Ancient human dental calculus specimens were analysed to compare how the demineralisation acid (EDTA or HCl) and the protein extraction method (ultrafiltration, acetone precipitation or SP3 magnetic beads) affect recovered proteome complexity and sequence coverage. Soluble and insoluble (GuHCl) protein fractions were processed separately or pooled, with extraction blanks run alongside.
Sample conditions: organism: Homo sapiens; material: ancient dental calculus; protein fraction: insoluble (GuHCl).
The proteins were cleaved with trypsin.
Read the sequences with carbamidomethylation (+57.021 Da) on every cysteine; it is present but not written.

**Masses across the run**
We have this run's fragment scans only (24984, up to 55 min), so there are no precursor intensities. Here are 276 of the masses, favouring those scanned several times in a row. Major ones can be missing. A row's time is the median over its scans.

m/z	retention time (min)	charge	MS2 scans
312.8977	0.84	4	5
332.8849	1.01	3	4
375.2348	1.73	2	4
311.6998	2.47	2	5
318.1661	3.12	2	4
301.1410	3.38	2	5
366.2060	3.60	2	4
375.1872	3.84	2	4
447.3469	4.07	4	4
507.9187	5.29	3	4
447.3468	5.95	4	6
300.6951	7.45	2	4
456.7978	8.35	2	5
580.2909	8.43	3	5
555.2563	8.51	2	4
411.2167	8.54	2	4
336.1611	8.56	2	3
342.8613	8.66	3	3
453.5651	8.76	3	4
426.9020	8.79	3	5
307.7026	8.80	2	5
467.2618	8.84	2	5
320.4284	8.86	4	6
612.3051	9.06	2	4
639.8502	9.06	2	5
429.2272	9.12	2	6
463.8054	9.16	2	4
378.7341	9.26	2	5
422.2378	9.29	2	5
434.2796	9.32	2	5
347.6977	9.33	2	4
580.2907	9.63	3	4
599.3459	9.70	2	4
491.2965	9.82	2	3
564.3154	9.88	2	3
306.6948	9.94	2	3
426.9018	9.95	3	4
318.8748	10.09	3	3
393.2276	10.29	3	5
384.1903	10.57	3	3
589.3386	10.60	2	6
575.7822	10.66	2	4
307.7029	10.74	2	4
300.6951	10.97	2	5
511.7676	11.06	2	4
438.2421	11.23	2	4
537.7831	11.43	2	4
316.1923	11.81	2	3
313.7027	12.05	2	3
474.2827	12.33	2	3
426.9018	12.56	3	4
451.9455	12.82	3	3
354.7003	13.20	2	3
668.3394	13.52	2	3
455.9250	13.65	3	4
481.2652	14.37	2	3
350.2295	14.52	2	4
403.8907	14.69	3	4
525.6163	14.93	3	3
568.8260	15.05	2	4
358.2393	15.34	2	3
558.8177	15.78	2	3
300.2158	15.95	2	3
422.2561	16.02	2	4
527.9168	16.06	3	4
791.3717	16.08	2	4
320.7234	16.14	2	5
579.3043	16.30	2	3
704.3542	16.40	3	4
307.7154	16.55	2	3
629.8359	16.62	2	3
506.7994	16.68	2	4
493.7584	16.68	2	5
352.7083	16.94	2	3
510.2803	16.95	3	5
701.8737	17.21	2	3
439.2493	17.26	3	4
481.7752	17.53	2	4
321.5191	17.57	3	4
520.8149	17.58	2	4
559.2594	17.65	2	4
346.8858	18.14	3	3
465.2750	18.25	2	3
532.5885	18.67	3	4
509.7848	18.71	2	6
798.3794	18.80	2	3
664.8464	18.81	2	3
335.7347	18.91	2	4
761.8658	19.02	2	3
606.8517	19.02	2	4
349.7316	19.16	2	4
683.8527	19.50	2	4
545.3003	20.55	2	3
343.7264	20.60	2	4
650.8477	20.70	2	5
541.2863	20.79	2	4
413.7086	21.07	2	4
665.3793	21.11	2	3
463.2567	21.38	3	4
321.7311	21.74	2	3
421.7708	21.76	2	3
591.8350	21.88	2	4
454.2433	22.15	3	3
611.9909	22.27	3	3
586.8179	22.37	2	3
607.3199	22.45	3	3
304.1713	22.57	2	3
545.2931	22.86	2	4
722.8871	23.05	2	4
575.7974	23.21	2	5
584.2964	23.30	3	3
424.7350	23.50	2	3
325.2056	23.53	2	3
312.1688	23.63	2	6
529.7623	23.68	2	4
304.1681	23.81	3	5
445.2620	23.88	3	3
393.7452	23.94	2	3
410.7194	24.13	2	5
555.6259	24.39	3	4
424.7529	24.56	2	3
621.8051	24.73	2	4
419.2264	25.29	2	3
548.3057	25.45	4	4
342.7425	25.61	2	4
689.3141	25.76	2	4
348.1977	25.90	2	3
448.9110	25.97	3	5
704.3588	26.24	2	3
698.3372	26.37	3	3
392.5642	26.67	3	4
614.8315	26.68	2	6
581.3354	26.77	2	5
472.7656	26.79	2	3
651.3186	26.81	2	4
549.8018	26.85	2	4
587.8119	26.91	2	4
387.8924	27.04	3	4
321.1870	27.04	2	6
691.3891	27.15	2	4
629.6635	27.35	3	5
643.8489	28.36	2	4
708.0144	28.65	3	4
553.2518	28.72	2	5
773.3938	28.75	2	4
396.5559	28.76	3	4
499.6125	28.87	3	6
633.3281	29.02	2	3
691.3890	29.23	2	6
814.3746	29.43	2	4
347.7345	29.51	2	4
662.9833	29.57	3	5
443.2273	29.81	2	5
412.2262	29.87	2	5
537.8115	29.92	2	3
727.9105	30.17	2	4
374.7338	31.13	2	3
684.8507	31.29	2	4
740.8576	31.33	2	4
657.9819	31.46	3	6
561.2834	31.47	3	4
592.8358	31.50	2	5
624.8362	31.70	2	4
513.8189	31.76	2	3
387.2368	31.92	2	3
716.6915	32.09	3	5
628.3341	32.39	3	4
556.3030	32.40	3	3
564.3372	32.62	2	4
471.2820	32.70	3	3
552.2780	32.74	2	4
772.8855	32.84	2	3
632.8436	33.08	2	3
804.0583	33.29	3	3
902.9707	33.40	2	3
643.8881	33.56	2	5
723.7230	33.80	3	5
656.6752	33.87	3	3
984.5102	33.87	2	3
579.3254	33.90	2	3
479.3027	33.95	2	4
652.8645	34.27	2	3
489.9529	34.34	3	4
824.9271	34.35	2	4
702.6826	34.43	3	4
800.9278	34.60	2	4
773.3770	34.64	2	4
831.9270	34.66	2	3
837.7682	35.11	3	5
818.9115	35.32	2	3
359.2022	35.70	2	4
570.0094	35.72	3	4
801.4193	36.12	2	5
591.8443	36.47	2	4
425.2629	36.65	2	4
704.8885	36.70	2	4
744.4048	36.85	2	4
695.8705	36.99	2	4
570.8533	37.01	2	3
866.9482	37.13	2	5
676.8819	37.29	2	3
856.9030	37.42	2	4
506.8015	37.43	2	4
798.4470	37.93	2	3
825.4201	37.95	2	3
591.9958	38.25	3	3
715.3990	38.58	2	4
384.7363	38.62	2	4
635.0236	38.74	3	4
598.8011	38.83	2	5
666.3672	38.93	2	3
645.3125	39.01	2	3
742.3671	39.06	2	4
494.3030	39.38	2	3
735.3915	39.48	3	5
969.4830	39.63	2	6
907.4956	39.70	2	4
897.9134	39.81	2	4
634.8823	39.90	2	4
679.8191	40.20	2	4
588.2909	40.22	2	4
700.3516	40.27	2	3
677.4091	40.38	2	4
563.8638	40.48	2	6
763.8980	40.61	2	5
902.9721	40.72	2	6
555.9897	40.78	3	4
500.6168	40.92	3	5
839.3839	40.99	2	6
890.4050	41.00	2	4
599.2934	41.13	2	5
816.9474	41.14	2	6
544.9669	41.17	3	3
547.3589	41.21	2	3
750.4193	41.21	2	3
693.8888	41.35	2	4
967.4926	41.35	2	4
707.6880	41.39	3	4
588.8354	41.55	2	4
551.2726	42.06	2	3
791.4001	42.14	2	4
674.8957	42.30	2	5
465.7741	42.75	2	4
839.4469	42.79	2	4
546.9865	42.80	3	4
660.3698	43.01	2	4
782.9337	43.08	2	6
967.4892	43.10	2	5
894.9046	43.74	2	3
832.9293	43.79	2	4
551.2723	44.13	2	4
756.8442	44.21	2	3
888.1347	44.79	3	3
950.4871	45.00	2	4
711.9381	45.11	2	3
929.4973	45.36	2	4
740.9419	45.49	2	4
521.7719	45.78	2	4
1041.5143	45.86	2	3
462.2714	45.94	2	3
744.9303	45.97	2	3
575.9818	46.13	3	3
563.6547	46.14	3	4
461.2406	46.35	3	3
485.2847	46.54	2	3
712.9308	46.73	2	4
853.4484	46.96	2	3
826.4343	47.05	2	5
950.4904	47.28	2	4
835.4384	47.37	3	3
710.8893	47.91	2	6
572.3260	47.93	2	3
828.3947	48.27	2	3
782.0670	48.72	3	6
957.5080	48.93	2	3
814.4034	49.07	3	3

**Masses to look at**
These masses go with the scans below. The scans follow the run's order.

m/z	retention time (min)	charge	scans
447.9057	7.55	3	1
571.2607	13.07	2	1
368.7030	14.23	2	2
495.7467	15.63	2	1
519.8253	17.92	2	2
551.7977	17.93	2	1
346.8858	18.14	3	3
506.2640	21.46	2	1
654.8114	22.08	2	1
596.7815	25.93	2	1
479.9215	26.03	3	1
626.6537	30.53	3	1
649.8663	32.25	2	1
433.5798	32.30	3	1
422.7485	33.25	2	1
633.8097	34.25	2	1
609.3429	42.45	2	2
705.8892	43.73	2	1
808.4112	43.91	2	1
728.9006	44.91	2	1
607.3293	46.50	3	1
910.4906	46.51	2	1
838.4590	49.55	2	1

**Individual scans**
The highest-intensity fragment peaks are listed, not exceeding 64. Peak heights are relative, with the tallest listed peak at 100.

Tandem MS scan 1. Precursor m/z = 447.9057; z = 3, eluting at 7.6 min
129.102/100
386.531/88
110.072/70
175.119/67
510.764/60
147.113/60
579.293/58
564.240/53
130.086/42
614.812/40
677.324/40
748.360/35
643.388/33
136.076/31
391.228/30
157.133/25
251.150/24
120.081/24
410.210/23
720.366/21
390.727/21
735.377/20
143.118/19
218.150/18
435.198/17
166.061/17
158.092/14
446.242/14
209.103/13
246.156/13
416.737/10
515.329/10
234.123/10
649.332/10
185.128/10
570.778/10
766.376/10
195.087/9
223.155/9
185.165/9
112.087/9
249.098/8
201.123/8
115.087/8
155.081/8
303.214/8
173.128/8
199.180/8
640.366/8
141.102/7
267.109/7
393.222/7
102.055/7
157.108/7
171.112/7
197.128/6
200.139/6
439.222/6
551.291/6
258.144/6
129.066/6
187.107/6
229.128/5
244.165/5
Peak annotations: {"102.055": "imm(E)", "110.072": "imm(H)", "112.087": "imm(R-17)", "120.081": "imm(F)", "157.108": "y1-18", "157.133": "a2", "158.092": "y1-17", "175.119": "y1", "185.128": "b2", "229.128": "y2-17", "246.156": "y2", "386.531": "y10(3+)", "393.222": "y3", "410.210": "y11(3+)", "446.242": "y8(2+)", "510.764": "y9(2+)", "551.291": "y5", "570.778": "y10-17(2+)", "579.293": "y10(2+)", "614.812": "y11(2+)", "735.377": "y7"}
Best candidate: LAHERPSGTFAR - near certain, 99%

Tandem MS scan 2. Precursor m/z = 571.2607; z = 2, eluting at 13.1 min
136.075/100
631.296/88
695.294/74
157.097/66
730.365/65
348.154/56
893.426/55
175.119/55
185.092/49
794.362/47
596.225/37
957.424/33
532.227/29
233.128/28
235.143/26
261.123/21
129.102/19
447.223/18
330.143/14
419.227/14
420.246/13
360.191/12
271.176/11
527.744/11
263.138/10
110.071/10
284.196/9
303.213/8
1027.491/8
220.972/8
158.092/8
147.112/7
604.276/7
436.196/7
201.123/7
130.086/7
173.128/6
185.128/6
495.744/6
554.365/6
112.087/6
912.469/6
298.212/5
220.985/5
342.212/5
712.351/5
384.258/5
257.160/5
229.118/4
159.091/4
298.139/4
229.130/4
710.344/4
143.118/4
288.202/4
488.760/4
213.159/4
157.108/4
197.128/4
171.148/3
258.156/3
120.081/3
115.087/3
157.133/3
Peak annotations: {"112.087": "imm(R-17)", "136.075": "imm(Y)", "157.097": "a2", "157.108": "y1-18", "158.092": "y1-17", "175.119": "y1", "185.092": "b2", "233.128": "int. PY-28", "235.143": "int. YV-28", "258.156": "y2-64", "261.123": "int. PY", "263.138": "int. YV", "330.143": "b3-18", "348.154": "b3", "360.191": "int. PYV", "419.227": "a4", "436.196": "y3", "447.223": "b4", "495.744": "y8-64(2+)", "527.744": "y8(2+)", "532.227": "y4-64", "596.225": "y4", "631.296": "y5-64", "695.294": "y5", "730.365": "y6-64", "794.362": "y6", "893.426": "y7-64", "957.424": "y7"}
Best candidate: SPYVVCNM[+15.9949]R - near certain, 99%

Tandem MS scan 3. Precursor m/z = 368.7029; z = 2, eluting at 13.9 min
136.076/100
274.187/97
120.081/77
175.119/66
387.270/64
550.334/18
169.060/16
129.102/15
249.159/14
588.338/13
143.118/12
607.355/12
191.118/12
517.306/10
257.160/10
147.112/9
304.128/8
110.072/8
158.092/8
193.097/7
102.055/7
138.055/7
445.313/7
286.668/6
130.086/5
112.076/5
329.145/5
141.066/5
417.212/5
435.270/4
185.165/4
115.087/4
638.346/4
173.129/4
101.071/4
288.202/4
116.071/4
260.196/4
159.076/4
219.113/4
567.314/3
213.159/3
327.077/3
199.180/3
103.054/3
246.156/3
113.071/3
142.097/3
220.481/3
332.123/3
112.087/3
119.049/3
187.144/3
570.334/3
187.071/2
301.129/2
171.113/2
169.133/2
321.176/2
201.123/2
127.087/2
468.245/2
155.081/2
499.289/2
Peak annotations: none
Best candidate: unknown

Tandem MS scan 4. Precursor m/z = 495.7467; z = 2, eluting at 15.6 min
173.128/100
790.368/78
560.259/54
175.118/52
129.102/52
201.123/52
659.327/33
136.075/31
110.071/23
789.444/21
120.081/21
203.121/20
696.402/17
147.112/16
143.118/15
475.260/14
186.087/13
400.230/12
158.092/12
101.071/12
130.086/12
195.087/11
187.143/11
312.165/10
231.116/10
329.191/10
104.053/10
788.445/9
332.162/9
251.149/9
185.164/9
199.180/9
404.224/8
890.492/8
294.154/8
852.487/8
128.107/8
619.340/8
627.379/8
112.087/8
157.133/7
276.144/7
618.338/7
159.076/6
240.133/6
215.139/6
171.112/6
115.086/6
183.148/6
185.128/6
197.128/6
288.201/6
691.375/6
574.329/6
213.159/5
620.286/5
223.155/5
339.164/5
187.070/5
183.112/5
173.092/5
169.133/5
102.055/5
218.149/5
Peak annotations: {"104.053": "imm(M)", "112.087": "imm(R-17)", "158.092": "y1-17", "173.128": "a2", "175.118": "y1", "183.112": "b2-18", "201.123": "b2", "203.121": "int. VM-28", "231.116": "int. VM", "312.165": "y3-17", "329.191": "y3", "332.162": "b3", "400.230": "y4", "560.259": "y5", "659.327": "y6", "790.368": "y7"}
Best candidate: TVMVCAPGR - near certain, 99%

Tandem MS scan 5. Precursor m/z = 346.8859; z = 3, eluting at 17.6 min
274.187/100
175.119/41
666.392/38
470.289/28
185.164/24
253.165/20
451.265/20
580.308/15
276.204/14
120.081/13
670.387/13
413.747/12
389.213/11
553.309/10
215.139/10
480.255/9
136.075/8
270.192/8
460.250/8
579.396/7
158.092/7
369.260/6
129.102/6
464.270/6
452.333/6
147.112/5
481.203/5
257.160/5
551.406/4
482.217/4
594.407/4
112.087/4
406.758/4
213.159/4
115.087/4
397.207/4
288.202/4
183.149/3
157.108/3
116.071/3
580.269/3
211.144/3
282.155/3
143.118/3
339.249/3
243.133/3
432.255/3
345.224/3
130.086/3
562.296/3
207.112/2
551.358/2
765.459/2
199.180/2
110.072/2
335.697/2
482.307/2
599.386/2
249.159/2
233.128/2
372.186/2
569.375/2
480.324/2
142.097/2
Peak annotations: {"112.087": "imm(R-17)", "157.108": "y1-18", "158.092": "y1-17", "175.119": "y1", "183.149": "int. PL-28", "185.164": "a2", "211.144": "int. PL", "213.159": "b2", "257.160": "y2-17", "270.192": "int. LR", "274.187": "y2", "335.697": "y6(2+)", "369.260": "b3", "372.186": "y3-17", "389.213": "y3", "397.207": "int. PLAD", "413.747": "y7(2+)", "460.250": "y4", "470.289": "y8(2+)", "480.324": "int. LRPL", "579.396": "b5", "670.387": "y6", "765.459": "b7"}
Best candidate: VLRPLADVR - near certain, 99%

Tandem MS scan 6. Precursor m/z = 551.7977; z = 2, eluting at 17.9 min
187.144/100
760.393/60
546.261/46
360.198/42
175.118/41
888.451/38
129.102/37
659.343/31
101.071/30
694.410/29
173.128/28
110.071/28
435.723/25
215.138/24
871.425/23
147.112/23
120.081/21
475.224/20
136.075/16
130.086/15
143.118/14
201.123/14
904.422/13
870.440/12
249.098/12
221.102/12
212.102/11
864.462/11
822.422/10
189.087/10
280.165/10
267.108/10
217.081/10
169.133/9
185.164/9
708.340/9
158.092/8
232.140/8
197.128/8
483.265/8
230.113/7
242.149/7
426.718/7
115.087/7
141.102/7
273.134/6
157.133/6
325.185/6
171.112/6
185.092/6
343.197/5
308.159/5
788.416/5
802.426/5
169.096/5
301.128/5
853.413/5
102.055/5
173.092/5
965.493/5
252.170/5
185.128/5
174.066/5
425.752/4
Peak annotations: {"101.071": "imm(Q)", "157.133": "int. LA-28", "158.092": "y1-17", "175.118": "y1", "185.128": "int. LA", "187.144": "a2", "197.128": "b2-18", "212.102": "int. QT-18", "215.138": "b2", "230.113": "int. QT", "232.140": "y2", "242.149": "int. LQ", "325.185": "b3-18", "343.197": "b3", "360.198": "y3", "435.723": "y8-18(2+)", "475.224": "y4", "546.261": "y5", "659.343": "y6", "760.393": "y7", "870.440": "y8-18", "871.425": "y8-17", "888.451": "y8"}
Best candidate: TLQTLADQGR - near certain, 99%

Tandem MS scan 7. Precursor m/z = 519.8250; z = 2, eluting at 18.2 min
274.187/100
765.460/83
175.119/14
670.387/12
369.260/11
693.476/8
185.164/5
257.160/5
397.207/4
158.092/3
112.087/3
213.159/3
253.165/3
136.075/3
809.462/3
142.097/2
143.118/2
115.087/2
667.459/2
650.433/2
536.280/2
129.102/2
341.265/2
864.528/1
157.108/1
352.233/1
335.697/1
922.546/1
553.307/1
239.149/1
Same neutral mass as scan 5, in a different charge state. The peaks in common include scan 5's b2, b3, b7, y1, y2, y6 and y6(2+).
Peak annotations: {"112.087": "imm(R-17)", "157.108": "y1-18", "158.092": "y1-17", "175.119": "y1", "185.164": "a2", "213.159": "b2", "257.160": "y2-17", "274.187": "y2", "335.697": "y6(2+)", "341.265": "a3", "352.233": "b3-17", "369.260": "b3", "397.207": "int. PLAD", "650.433": "b6", "670.387": "y6", "765.460": "b7", "809.462": "y7-17", "864.528": "b8", "922.546": "y8-17"}
Best candidate: VLRPLADVR - near certain, 99%

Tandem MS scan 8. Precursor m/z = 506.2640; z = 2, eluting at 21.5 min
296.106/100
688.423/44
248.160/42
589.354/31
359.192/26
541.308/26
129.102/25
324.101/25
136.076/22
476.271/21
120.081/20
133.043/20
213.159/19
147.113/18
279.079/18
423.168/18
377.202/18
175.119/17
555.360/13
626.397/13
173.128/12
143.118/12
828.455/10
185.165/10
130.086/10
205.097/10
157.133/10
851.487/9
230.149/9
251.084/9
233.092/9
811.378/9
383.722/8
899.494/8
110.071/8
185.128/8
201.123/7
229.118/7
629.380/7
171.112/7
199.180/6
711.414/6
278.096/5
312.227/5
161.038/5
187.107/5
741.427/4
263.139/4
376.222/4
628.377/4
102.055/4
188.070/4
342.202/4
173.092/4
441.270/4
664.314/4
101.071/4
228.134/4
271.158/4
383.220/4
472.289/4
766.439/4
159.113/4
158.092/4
Peak annotations: {"102.055": "imm(E)", "129.102": "y1-18", "130.086": "y1-17", "133.043": "a1", "136.076": "imm(Y)", "147.113": "y1", "185.165": "int. VL-28", "201.123": "int. VE-28", "213.159": "int. VL", "229.118": "int. VE", "230.149": "y2-18", "248.160": "y2", "263.139": "int. YV", "296.106": "a2", "312.227": "int. VLV", "324.101": "b2", "342.202": "int. LVE", "359.192": "y3-18", "376.222": "int. YVL", "377.202": "y3", "423.168": "b3", "441.270": "int. VLVE", "476.271": "y4", "589.354": "y5", "688.423": "y6", "851.487": "y7"}
Best candidate: CYVLVETK - toss-up, 50%; alternatively CYVIVETK - toss-up, 50%

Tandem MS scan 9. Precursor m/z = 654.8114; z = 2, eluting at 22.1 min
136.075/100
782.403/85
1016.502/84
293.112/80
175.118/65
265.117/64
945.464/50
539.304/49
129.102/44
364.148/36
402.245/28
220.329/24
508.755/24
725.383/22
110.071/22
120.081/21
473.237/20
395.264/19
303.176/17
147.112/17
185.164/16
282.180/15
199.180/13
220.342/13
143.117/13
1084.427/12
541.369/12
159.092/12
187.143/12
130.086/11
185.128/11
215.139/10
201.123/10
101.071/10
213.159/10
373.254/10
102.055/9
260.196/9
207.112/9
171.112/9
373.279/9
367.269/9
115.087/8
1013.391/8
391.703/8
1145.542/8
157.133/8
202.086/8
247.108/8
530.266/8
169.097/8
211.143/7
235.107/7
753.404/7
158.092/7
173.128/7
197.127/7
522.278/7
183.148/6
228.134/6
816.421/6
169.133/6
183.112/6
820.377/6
Peak annotations: {"101.071": "imm(Q)", "102.055": "imm(E)", "110.071": "imm(H)", "136.075": "imm(Y)", "158.092": "y1-17", "159.092": "imm(W)", "175.118": "y1", "207.112": "int. AY-28", "228.134": "int. VQ", "235.107": "int. AY", "265.117": "a2", "293.112": "b2", "303.176": "y2", "364.148": "b3", "391.703": "y6(2+)", "402.245": "y3", "473.237": "y7(2+)", "508.755": "y8(2+)", "522.278": "y4-17", "539.304": "y4", "725.383": "y5", "782.403": "y6", "945.464": "y7", "1016.502": "y8", "1145.542": "y9"}
Best candidate: YEAYGWHVQR - near certain, 99%

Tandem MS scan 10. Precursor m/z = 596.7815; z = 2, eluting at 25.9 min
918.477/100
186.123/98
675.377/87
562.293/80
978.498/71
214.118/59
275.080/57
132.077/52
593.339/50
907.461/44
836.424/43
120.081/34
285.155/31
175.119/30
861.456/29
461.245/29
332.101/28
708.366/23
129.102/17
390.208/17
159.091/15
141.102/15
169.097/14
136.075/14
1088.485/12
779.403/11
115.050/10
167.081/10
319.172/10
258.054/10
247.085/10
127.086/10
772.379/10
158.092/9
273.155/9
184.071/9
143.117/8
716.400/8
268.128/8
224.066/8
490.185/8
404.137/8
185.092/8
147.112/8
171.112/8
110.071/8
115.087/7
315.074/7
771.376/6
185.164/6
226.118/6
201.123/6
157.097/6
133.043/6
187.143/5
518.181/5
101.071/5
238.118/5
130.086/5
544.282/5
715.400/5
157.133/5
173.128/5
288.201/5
Peak annotations: {"133.043": "imm(C(cam))", "158.092": "y1-17", "159.091": "imm(W)", "175.119": "y1", "247.085": "a2", "258.054": "b2-17", "275.080": "b2", "315.074": "b3-17", "319.172": "y3", "332.101": "b3", "390.208": "y4", "404.137": "int. CGW", "461.245": "y5", "490.185": "a4", "518.181": "b4", "544.282": "y6-18", "562.293": "y6", "675.377": "y7", "861.456": "y8", "918.477": "y9"}
Best candidate: NCGWLTAAGSR - near certain, 99%

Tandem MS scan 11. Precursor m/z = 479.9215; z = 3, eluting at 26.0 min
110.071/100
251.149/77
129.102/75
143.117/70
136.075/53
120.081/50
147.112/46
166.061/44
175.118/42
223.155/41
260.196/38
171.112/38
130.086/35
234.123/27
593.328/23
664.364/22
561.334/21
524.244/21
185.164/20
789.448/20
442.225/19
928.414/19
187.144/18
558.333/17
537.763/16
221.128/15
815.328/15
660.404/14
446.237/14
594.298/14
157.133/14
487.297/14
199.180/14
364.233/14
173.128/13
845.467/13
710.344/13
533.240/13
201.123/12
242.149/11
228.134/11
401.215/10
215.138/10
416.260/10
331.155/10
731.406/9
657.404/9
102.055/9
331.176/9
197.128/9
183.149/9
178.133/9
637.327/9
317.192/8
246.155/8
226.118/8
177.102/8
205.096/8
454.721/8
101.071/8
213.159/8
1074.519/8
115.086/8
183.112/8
Peak annotations: {"102.055": "imm(E)", "110.071": "imm(H)", "120.081": "imm(F)", "129.102": "y1-18", "130.086": "y1-17", "147.112": "y1", "223.155": "a2", "251.149": "b2", "260.196": "y2", "364.233": "b3", "401.215": "y7(2+)", "442.225": "y12(3+)", "537.763": "y10(2+)", "593.328": "y5", "637.327": "b6", "664.364": "y6", "1074.519": "y10"}
Best candidate: IHIGTDHAGFELK - near certain, 99%

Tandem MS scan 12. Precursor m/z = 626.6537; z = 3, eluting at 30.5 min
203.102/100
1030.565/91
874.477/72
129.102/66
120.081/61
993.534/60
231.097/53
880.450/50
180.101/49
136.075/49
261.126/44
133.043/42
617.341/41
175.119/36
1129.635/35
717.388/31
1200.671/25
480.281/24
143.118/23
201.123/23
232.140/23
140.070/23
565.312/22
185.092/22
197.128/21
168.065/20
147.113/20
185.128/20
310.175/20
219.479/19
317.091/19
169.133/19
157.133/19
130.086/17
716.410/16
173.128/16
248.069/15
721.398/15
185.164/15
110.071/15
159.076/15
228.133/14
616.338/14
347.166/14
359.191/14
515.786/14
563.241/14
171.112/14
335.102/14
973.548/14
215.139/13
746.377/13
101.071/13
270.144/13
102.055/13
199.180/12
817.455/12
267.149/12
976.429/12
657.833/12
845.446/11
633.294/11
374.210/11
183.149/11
Peak annotations: {"120.081": "imm(F)", "175.119": "y1", "232.140": "y2", "347.166": "y3", "563.241": "b5"}
Best candidate: SDFNVPLKDGKITDDGR as its M+1 isotope - toss-up, 40%

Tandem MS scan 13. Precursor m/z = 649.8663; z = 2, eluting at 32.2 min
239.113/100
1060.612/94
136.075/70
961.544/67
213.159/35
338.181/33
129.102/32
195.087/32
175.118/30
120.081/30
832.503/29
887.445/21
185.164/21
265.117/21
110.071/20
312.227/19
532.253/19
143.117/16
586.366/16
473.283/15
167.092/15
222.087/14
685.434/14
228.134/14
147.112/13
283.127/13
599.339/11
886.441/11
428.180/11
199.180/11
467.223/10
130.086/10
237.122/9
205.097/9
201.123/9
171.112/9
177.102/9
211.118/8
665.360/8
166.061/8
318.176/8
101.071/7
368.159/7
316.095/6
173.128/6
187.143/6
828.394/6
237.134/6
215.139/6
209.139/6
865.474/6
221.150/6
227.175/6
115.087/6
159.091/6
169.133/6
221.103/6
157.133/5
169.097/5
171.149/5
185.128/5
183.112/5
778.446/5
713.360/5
Peak annotations: {"101.071": "imm(Q)", "110.071": "imm(H)", "120.081": "imm(F)", "143.117": "int. LG-28", "171.112": "int. LG", "175.118": "y1", "185.164": "int. VL-28", "209.139": "int. HV-28", "211.118": "a2", "213.159": "int. VL", "221.103": "b2-18", "237.134": "int. HV", "239.113": "b2", "338.181": "b3", "467.223": "b4", "473.283": "y4", "586.366": "y5", "599.339": "y10(2+)", "685.434": "y6", "713.360": "b6", "832.503": "y7", "961.544": "y8", "1060.612": "y9"}
Best candidate: THVEFVLGQIR - near certain, 99%

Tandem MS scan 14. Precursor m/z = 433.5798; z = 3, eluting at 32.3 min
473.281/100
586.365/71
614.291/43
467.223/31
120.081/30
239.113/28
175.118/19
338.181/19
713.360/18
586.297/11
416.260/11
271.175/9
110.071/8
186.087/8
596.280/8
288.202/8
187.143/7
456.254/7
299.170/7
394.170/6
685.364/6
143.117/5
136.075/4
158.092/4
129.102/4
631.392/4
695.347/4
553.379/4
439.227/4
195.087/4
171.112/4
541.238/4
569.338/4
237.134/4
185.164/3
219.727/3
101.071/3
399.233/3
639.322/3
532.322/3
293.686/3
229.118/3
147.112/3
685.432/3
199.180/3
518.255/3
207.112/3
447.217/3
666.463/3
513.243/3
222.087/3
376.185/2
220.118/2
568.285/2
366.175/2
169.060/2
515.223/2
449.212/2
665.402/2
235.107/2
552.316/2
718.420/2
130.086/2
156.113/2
The same neutral mass as scan 13, in a different charge state and at about the same time. Recurring here: scan 13's b2, b3, b4, b6, y1, y4, y5 and y6.
Peak annotations: {"101.071": "imm(Q)", "110.071": "imm(H)", "120.081": "imm(F)", "143.117": "int. LG-28", "158.092": "y1-17", "171.112": "int. LG", "175.118": "y1", "186.087": "int. GQ", "229.118": "int. VE", "237.134": "int. HV", "239.113": "b2", "271.175": "y2-17", "288.202": "y2", "293.686": "y5(2+)", "299.170": "int. LGQ", "338.181": "b3", "366.175": "int. HVE", "376.185": "int. VEF", "399.233": "y3-17", "416.260": "y3", "439.227": "a4", "449.212": "b4-18", "456.254": "y4-17", "467.223": "b4", "473.281": "y4", "513.243": "int. HVEF", "569.338": "y5-17", "586.297": "a5", "586.365": "y5", "596.280": "b5-18", "614.291": "b5", "685.364": "a6", "685.432": "y6", "695.347": "b6-18", "713.360": "b6"}
Best candidate: THVEFVLGQIR - near certain, 99%

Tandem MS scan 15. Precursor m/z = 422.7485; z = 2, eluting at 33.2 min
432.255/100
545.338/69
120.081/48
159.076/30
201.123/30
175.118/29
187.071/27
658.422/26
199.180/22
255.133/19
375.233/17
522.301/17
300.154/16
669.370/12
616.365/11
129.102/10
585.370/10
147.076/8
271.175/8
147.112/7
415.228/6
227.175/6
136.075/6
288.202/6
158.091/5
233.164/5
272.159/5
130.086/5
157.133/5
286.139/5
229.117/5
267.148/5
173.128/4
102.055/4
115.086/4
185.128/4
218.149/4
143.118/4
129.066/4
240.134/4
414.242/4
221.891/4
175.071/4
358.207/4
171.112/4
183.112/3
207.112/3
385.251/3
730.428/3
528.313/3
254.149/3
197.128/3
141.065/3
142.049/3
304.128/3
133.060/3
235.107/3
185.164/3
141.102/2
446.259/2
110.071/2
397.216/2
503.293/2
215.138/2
Peak annotations: {"143.118": "int. IG-28", "157.133": "int. AL-28", "158.091": "y1-17", "159.076": "a2", "171.112": "int. IG", "173.128": "int. SL-28", "175.118": "y1", "183.112": "int. SL-18", "185.128": "int. AL", "187.071": "b2", "199.180": "int. LI-28", "201.123": "int. SL", "227.175": "int. LI", "271.175": "y2-17", "272.159": "a3", "288.202": "y2", "300.154": "b3", "358.207": "y3-17", "375.233": "y3", "414.242": "y4-18", "415.228": "y4-17", "432.255": "y4", "528.313": "y5-17", "545.338": "y5", "658.422": "y6"}
Best candidate: N[+0.9840]ALIGSLR - near certain, 99%

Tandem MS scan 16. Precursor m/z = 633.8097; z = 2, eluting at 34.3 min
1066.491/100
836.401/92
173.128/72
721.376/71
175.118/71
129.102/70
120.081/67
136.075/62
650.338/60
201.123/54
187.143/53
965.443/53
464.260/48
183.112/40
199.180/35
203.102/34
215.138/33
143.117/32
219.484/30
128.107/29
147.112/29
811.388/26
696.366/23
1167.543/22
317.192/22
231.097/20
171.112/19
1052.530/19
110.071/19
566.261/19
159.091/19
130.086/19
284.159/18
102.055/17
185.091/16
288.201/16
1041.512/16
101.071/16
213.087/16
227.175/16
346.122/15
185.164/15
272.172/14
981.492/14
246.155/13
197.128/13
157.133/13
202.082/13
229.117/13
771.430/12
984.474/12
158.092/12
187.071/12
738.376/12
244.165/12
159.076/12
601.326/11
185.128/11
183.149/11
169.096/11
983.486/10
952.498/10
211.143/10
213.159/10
Peak annotations: none
Best candidate: none found

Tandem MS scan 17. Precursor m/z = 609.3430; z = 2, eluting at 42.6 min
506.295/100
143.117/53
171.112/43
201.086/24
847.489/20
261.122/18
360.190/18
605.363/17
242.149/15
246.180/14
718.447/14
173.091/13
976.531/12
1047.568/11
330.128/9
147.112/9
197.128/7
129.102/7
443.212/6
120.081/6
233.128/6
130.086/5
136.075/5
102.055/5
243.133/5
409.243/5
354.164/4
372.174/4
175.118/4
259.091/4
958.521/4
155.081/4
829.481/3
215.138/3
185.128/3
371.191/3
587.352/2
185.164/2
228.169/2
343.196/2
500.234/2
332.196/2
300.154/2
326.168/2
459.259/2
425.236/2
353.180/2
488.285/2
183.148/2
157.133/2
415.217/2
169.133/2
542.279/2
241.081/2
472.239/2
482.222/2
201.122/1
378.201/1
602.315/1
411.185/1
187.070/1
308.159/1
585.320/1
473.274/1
Peak annotations: none
Best candidate: no confident match

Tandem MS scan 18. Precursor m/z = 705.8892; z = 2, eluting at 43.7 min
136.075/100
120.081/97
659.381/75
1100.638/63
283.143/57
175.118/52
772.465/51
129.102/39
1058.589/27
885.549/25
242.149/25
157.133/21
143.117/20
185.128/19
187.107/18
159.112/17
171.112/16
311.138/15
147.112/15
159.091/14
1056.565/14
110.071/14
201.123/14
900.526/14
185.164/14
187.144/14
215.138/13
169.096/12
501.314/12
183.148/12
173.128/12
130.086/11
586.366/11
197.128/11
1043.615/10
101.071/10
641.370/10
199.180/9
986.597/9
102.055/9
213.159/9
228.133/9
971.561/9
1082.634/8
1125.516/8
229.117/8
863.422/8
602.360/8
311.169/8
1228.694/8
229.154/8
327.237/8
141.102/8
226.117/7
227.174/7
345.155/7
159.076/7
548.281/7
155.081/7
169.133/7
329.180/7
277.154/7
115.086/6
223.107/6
Peak annotations: {"120.081": "imm(F)", "136.075": "imm(Y)", "143.117": "int. LG-28", "159.076": "int. GT", "171.112": "int. LG", "175.118": "y1", "185.164": "int. LV-28", "187.144": "int. TL-28", "197.128": "int. TL-18", "199.180": "int. LL-28", "213.159": "int. LV", "215.138": "int. TL", "227.174": "int. LL", "228.133": "int. GGL", "283.143": "a2", "311.138": "b2", "329.180": "int. GGTL", "501.314": "y5", "602.360": "y6", "641.370": "y7-18", "659.381": "y7", "772.465": "y8", "885.549": "y9", "986.597": "y10", "1043.615": "y11", "1082.634": "y12-18", "1100.638": "y12"}
Best candidate: YFGGTLLGTGGLVR - near certain, 99%

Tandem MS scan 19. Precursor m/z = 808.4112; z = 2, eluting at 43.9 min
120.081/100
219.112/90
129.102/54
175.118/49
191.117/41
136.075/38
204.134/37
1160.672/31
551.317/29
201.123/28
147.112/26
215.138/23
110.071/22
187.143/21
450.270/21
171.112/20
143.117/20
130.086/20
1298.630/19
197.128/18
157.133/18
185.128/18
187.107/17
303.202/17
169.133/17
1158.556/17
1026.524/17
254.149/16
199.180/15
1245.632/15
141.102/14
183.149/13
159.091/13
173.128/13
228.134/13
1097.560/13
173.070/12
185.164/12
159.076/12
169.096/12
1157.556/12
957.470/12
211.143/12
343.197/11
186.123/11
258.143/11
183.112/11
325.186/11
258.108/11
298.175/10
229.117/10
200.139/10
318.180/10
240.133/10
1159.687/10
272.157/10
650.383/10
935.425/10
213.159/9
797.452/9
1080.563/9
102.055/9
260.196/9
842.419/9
Peak annotations: none
Best candidate: unidentified

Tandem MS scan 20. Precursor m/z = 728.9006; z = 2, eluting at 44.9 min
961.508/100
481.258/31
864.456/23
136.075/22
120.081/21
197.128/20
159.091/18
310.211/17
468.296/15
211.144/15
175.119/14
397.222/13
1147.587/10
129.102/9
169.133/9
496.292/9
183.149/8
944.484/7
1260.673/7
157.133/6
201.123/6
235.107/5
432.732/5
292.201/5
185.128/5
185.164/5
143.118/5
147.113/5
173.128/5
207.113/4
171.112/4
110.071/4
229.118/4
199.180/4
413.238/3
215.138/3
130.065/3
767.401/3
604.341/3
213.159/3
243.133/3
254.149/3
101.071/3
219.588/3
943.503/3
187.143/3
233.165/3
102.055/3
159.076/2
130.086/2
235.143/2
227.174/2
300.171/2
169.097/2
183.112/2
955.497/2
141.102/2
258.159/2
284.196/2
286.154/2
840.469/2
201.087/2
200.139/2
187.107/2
Peak annotations: {"136.075": "imm(Y)", "157.133": "int. AL-28", "159.076": "int. AS", "159.091": "imm(W)", "169.133": "a2", "173.128": "int. LS-28", "175.119": "y1", "183.112": "int. LS-18", "183.149": "int. PL-28", "185.128": "int. AL", "197.128": "b2", "201.123": "int. LS", "207.113": "int. YA-28", "211.144": "int. PL", "235.107": "int. YA", "292.201": "b3-18", "300.171": "int. LW", "310.211": "b3", "397.222": "int. PLW", "432.732": "y8(2+)", "468.296": "a4", "481.258": "y9(2+)", "496.292": "b4", "604.341": "y6", "767.401": "y7", "864.456": "y8", "943.503": "y9-18", "944.484": "y9-17", "961.508": "y9", "1147.587": "y10", "1260.673": "y11"}
Best candidate: VPLWPPYASALSR - near certain, 99%

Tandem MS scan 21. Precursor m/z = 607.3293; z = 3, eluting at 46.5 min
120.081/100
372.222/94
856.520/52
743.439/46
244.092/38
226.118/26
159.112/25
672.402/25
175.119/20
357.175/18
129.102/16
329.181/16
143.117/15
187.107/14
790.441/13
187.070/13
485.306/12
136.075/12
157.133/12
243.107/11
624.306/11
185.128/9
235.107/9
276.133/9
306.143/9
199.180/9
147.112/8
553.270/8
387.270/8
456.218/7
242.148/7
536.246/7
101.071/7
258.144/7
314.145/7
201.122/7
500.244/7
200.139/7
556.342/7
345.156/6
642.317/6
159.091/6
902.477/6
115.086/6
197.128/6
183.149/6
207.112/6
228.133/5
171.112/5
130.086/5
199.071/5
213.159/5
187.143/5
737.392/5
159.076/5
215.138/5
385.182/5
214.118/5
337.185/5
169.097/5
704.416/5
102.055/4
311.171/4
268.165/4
Peak annotations: {"101.071": "imm(Q)", "120.081": "imm(F)", "129.102": "y1-18", "130.086": "y1-17", "147.112": "y1", "159.112": "a2", "169.097": "b2-18", "187.107": "b2", "214.118": "int. AAA", "258.144": "y2-17", "306.143": "int. SFA", "314.145": "int. NQA", "372.222": "y3", "385.182": "int. NQAA", "485.306": "y4", "500.244": "b5", "553.270": "b6-18", "556.342": "y5", "624.306": "b7-18", "642.317": "b7", "737.392": "b8-18", "790.441": "y7", "902.477": "b9"}
Best candidate: SVNQAAAIFQSFAIPQK - near certain, 99%

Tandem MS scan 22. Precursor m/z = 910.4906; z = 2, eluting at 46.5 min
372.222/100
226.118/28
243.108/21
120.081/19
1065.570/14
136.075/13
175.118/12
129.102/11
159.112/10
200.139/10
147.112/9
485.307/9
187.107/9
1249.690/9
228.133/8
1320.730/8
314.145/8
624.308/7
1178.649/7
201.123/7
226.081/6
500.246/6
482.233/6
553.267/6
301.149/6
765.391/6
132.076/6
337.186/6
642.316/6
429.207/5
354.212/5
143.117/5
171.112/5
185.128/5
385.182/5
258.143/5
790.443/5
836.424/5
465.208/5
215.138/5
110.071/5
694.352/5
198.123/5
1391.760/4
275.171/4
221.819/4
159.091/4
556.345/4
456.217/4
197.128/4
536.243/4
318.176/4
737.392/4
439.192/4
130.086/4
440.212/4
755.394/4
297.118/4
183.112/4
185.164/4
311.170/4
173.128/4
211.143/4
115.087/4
Same neutral mass as scan 21, at another charge and at about the same time. Shared peaks include scan 21's b2, b5, b7, y1, y3, y4, y5 and y7.
Peak annotations: {"120.081": "imm(F)", "129.102": "y1-18", "130.086": "y1-17", "147.112": "y1", "159.112": "a2", "185.128": "int. AI", "187.107": "b2", "198.123": "int. PQ-28", "211.143": "int. IP", "226.118": "int. PQ", "243.108": "int. NQ", "258.143": "y2-17", "275.171": "y2", "301.149": "b3", "314.145": "int. NQA", "354.212": "y3-18", "372.222": "y3", "385.182": "int. NQAA", "429.207": "b4", "482.233": "b5-18", "485.307": "y4", "500.246": "b5", "553.267": "b6-18", "556.345": "y5", "624.308": "b7-18", "642.316": "b7", "737.392": "b8-18", "755.394": "b8", "790.443": "y7", "1065.570": "y9", "1178.649": "y10", "1249.690": "y11", "1320.730": "y12", "1391.760": "y13"}
Best candidate: SVNQAAAIFQSFAIPQK - near certain, 99%

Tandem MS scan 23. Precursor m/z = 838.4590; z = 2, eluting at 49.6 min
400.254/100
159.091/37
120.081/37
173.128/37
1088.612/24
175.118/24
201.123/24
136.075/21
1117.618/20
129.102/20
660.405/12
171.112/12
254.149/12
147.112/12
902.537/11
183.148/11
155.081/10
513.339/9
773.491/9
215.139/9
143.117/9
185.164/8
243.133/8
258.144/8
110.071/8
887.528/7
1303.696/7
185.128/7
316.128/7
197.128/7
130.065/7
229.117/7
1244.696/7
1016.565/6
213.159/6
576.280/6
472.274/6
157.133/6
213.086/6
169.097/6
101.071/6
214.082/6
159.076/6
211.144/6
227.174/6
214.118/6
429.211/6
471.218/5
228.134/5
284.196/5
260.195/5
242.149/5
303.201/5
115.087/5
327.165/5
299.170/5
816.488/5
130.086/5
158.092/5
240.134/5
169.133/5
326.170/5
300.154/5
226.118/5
Peak annotations: {"120.081": "imm(F)", "129.102": "y1-18", "130.086": "y1-17", "143.117": "int. LG-28", "147.112": "y1", "155.081": "int. PG", "159.091": "imm(W)", "171.112": "int. LG", "173.128": "a2", "183.148": "int. IP-28", "201.123": "b2", "211.144": "int. IP", "215.139": "int. EI-28", "240.134": "b3-18", "243.133": "int. EI", "254.149": "int. PGV", "258.144": "b3", "303.201": "y3", "316.128": "int. WE", "327.165": "b4-18", "400.254": "y4", "429.211": "int. WEI", "471.218": "b6-18", "513.339": "y5", "576.280": "int. WEIF", "660.405": "y6", "773.491": "y7", "902.537": "y8", "1088.612": "y9", "1244.696": "y11"}
Best candidate: SLGSSGVWEIFIPGVK - near certain, 99%

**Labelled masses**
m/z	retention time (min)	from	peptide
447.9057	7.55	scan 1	LAHERPSGTFAR
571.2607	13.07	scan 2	SPYVVCNM[+15.9949]R
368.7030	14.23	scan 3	unknown
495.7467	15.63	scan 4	TVMVCAPGR
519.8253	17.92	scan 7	VLRPLADVR
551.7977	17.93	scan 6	TLQTLADQGR
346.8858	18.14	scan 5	VLRPLADVR
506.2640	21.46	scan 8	CYVLVETK (I or L uncertain)
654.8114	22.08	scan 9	YEAYGWHVQR
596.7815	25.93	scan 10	NCGWLTAAGSR
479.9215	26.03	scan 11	IHIGTDHAGFELK
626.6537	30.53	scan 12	SDFNVPLKDGKITDDGR as its M+1 isotope (only a guess)
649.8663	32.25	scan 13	THVEFVLGQIR
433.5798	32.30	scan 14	THVEFVLGQIR
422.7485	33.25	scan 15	N[+0.9840]ALIGSLR
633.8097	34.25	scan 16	unknown
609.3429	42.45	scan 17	unknown
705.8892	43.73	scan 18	YFGGTLLGTGGLVR
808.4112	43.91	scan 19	unknown
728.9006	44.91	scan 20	VPLWPPYASALSR
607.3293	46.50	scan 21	SVNQAAAIFQSFAIPQK
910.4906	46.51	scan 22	SVNQAAAIFQSFAIPQK
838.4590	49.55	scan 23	SLGSSGVWEIFIPGVK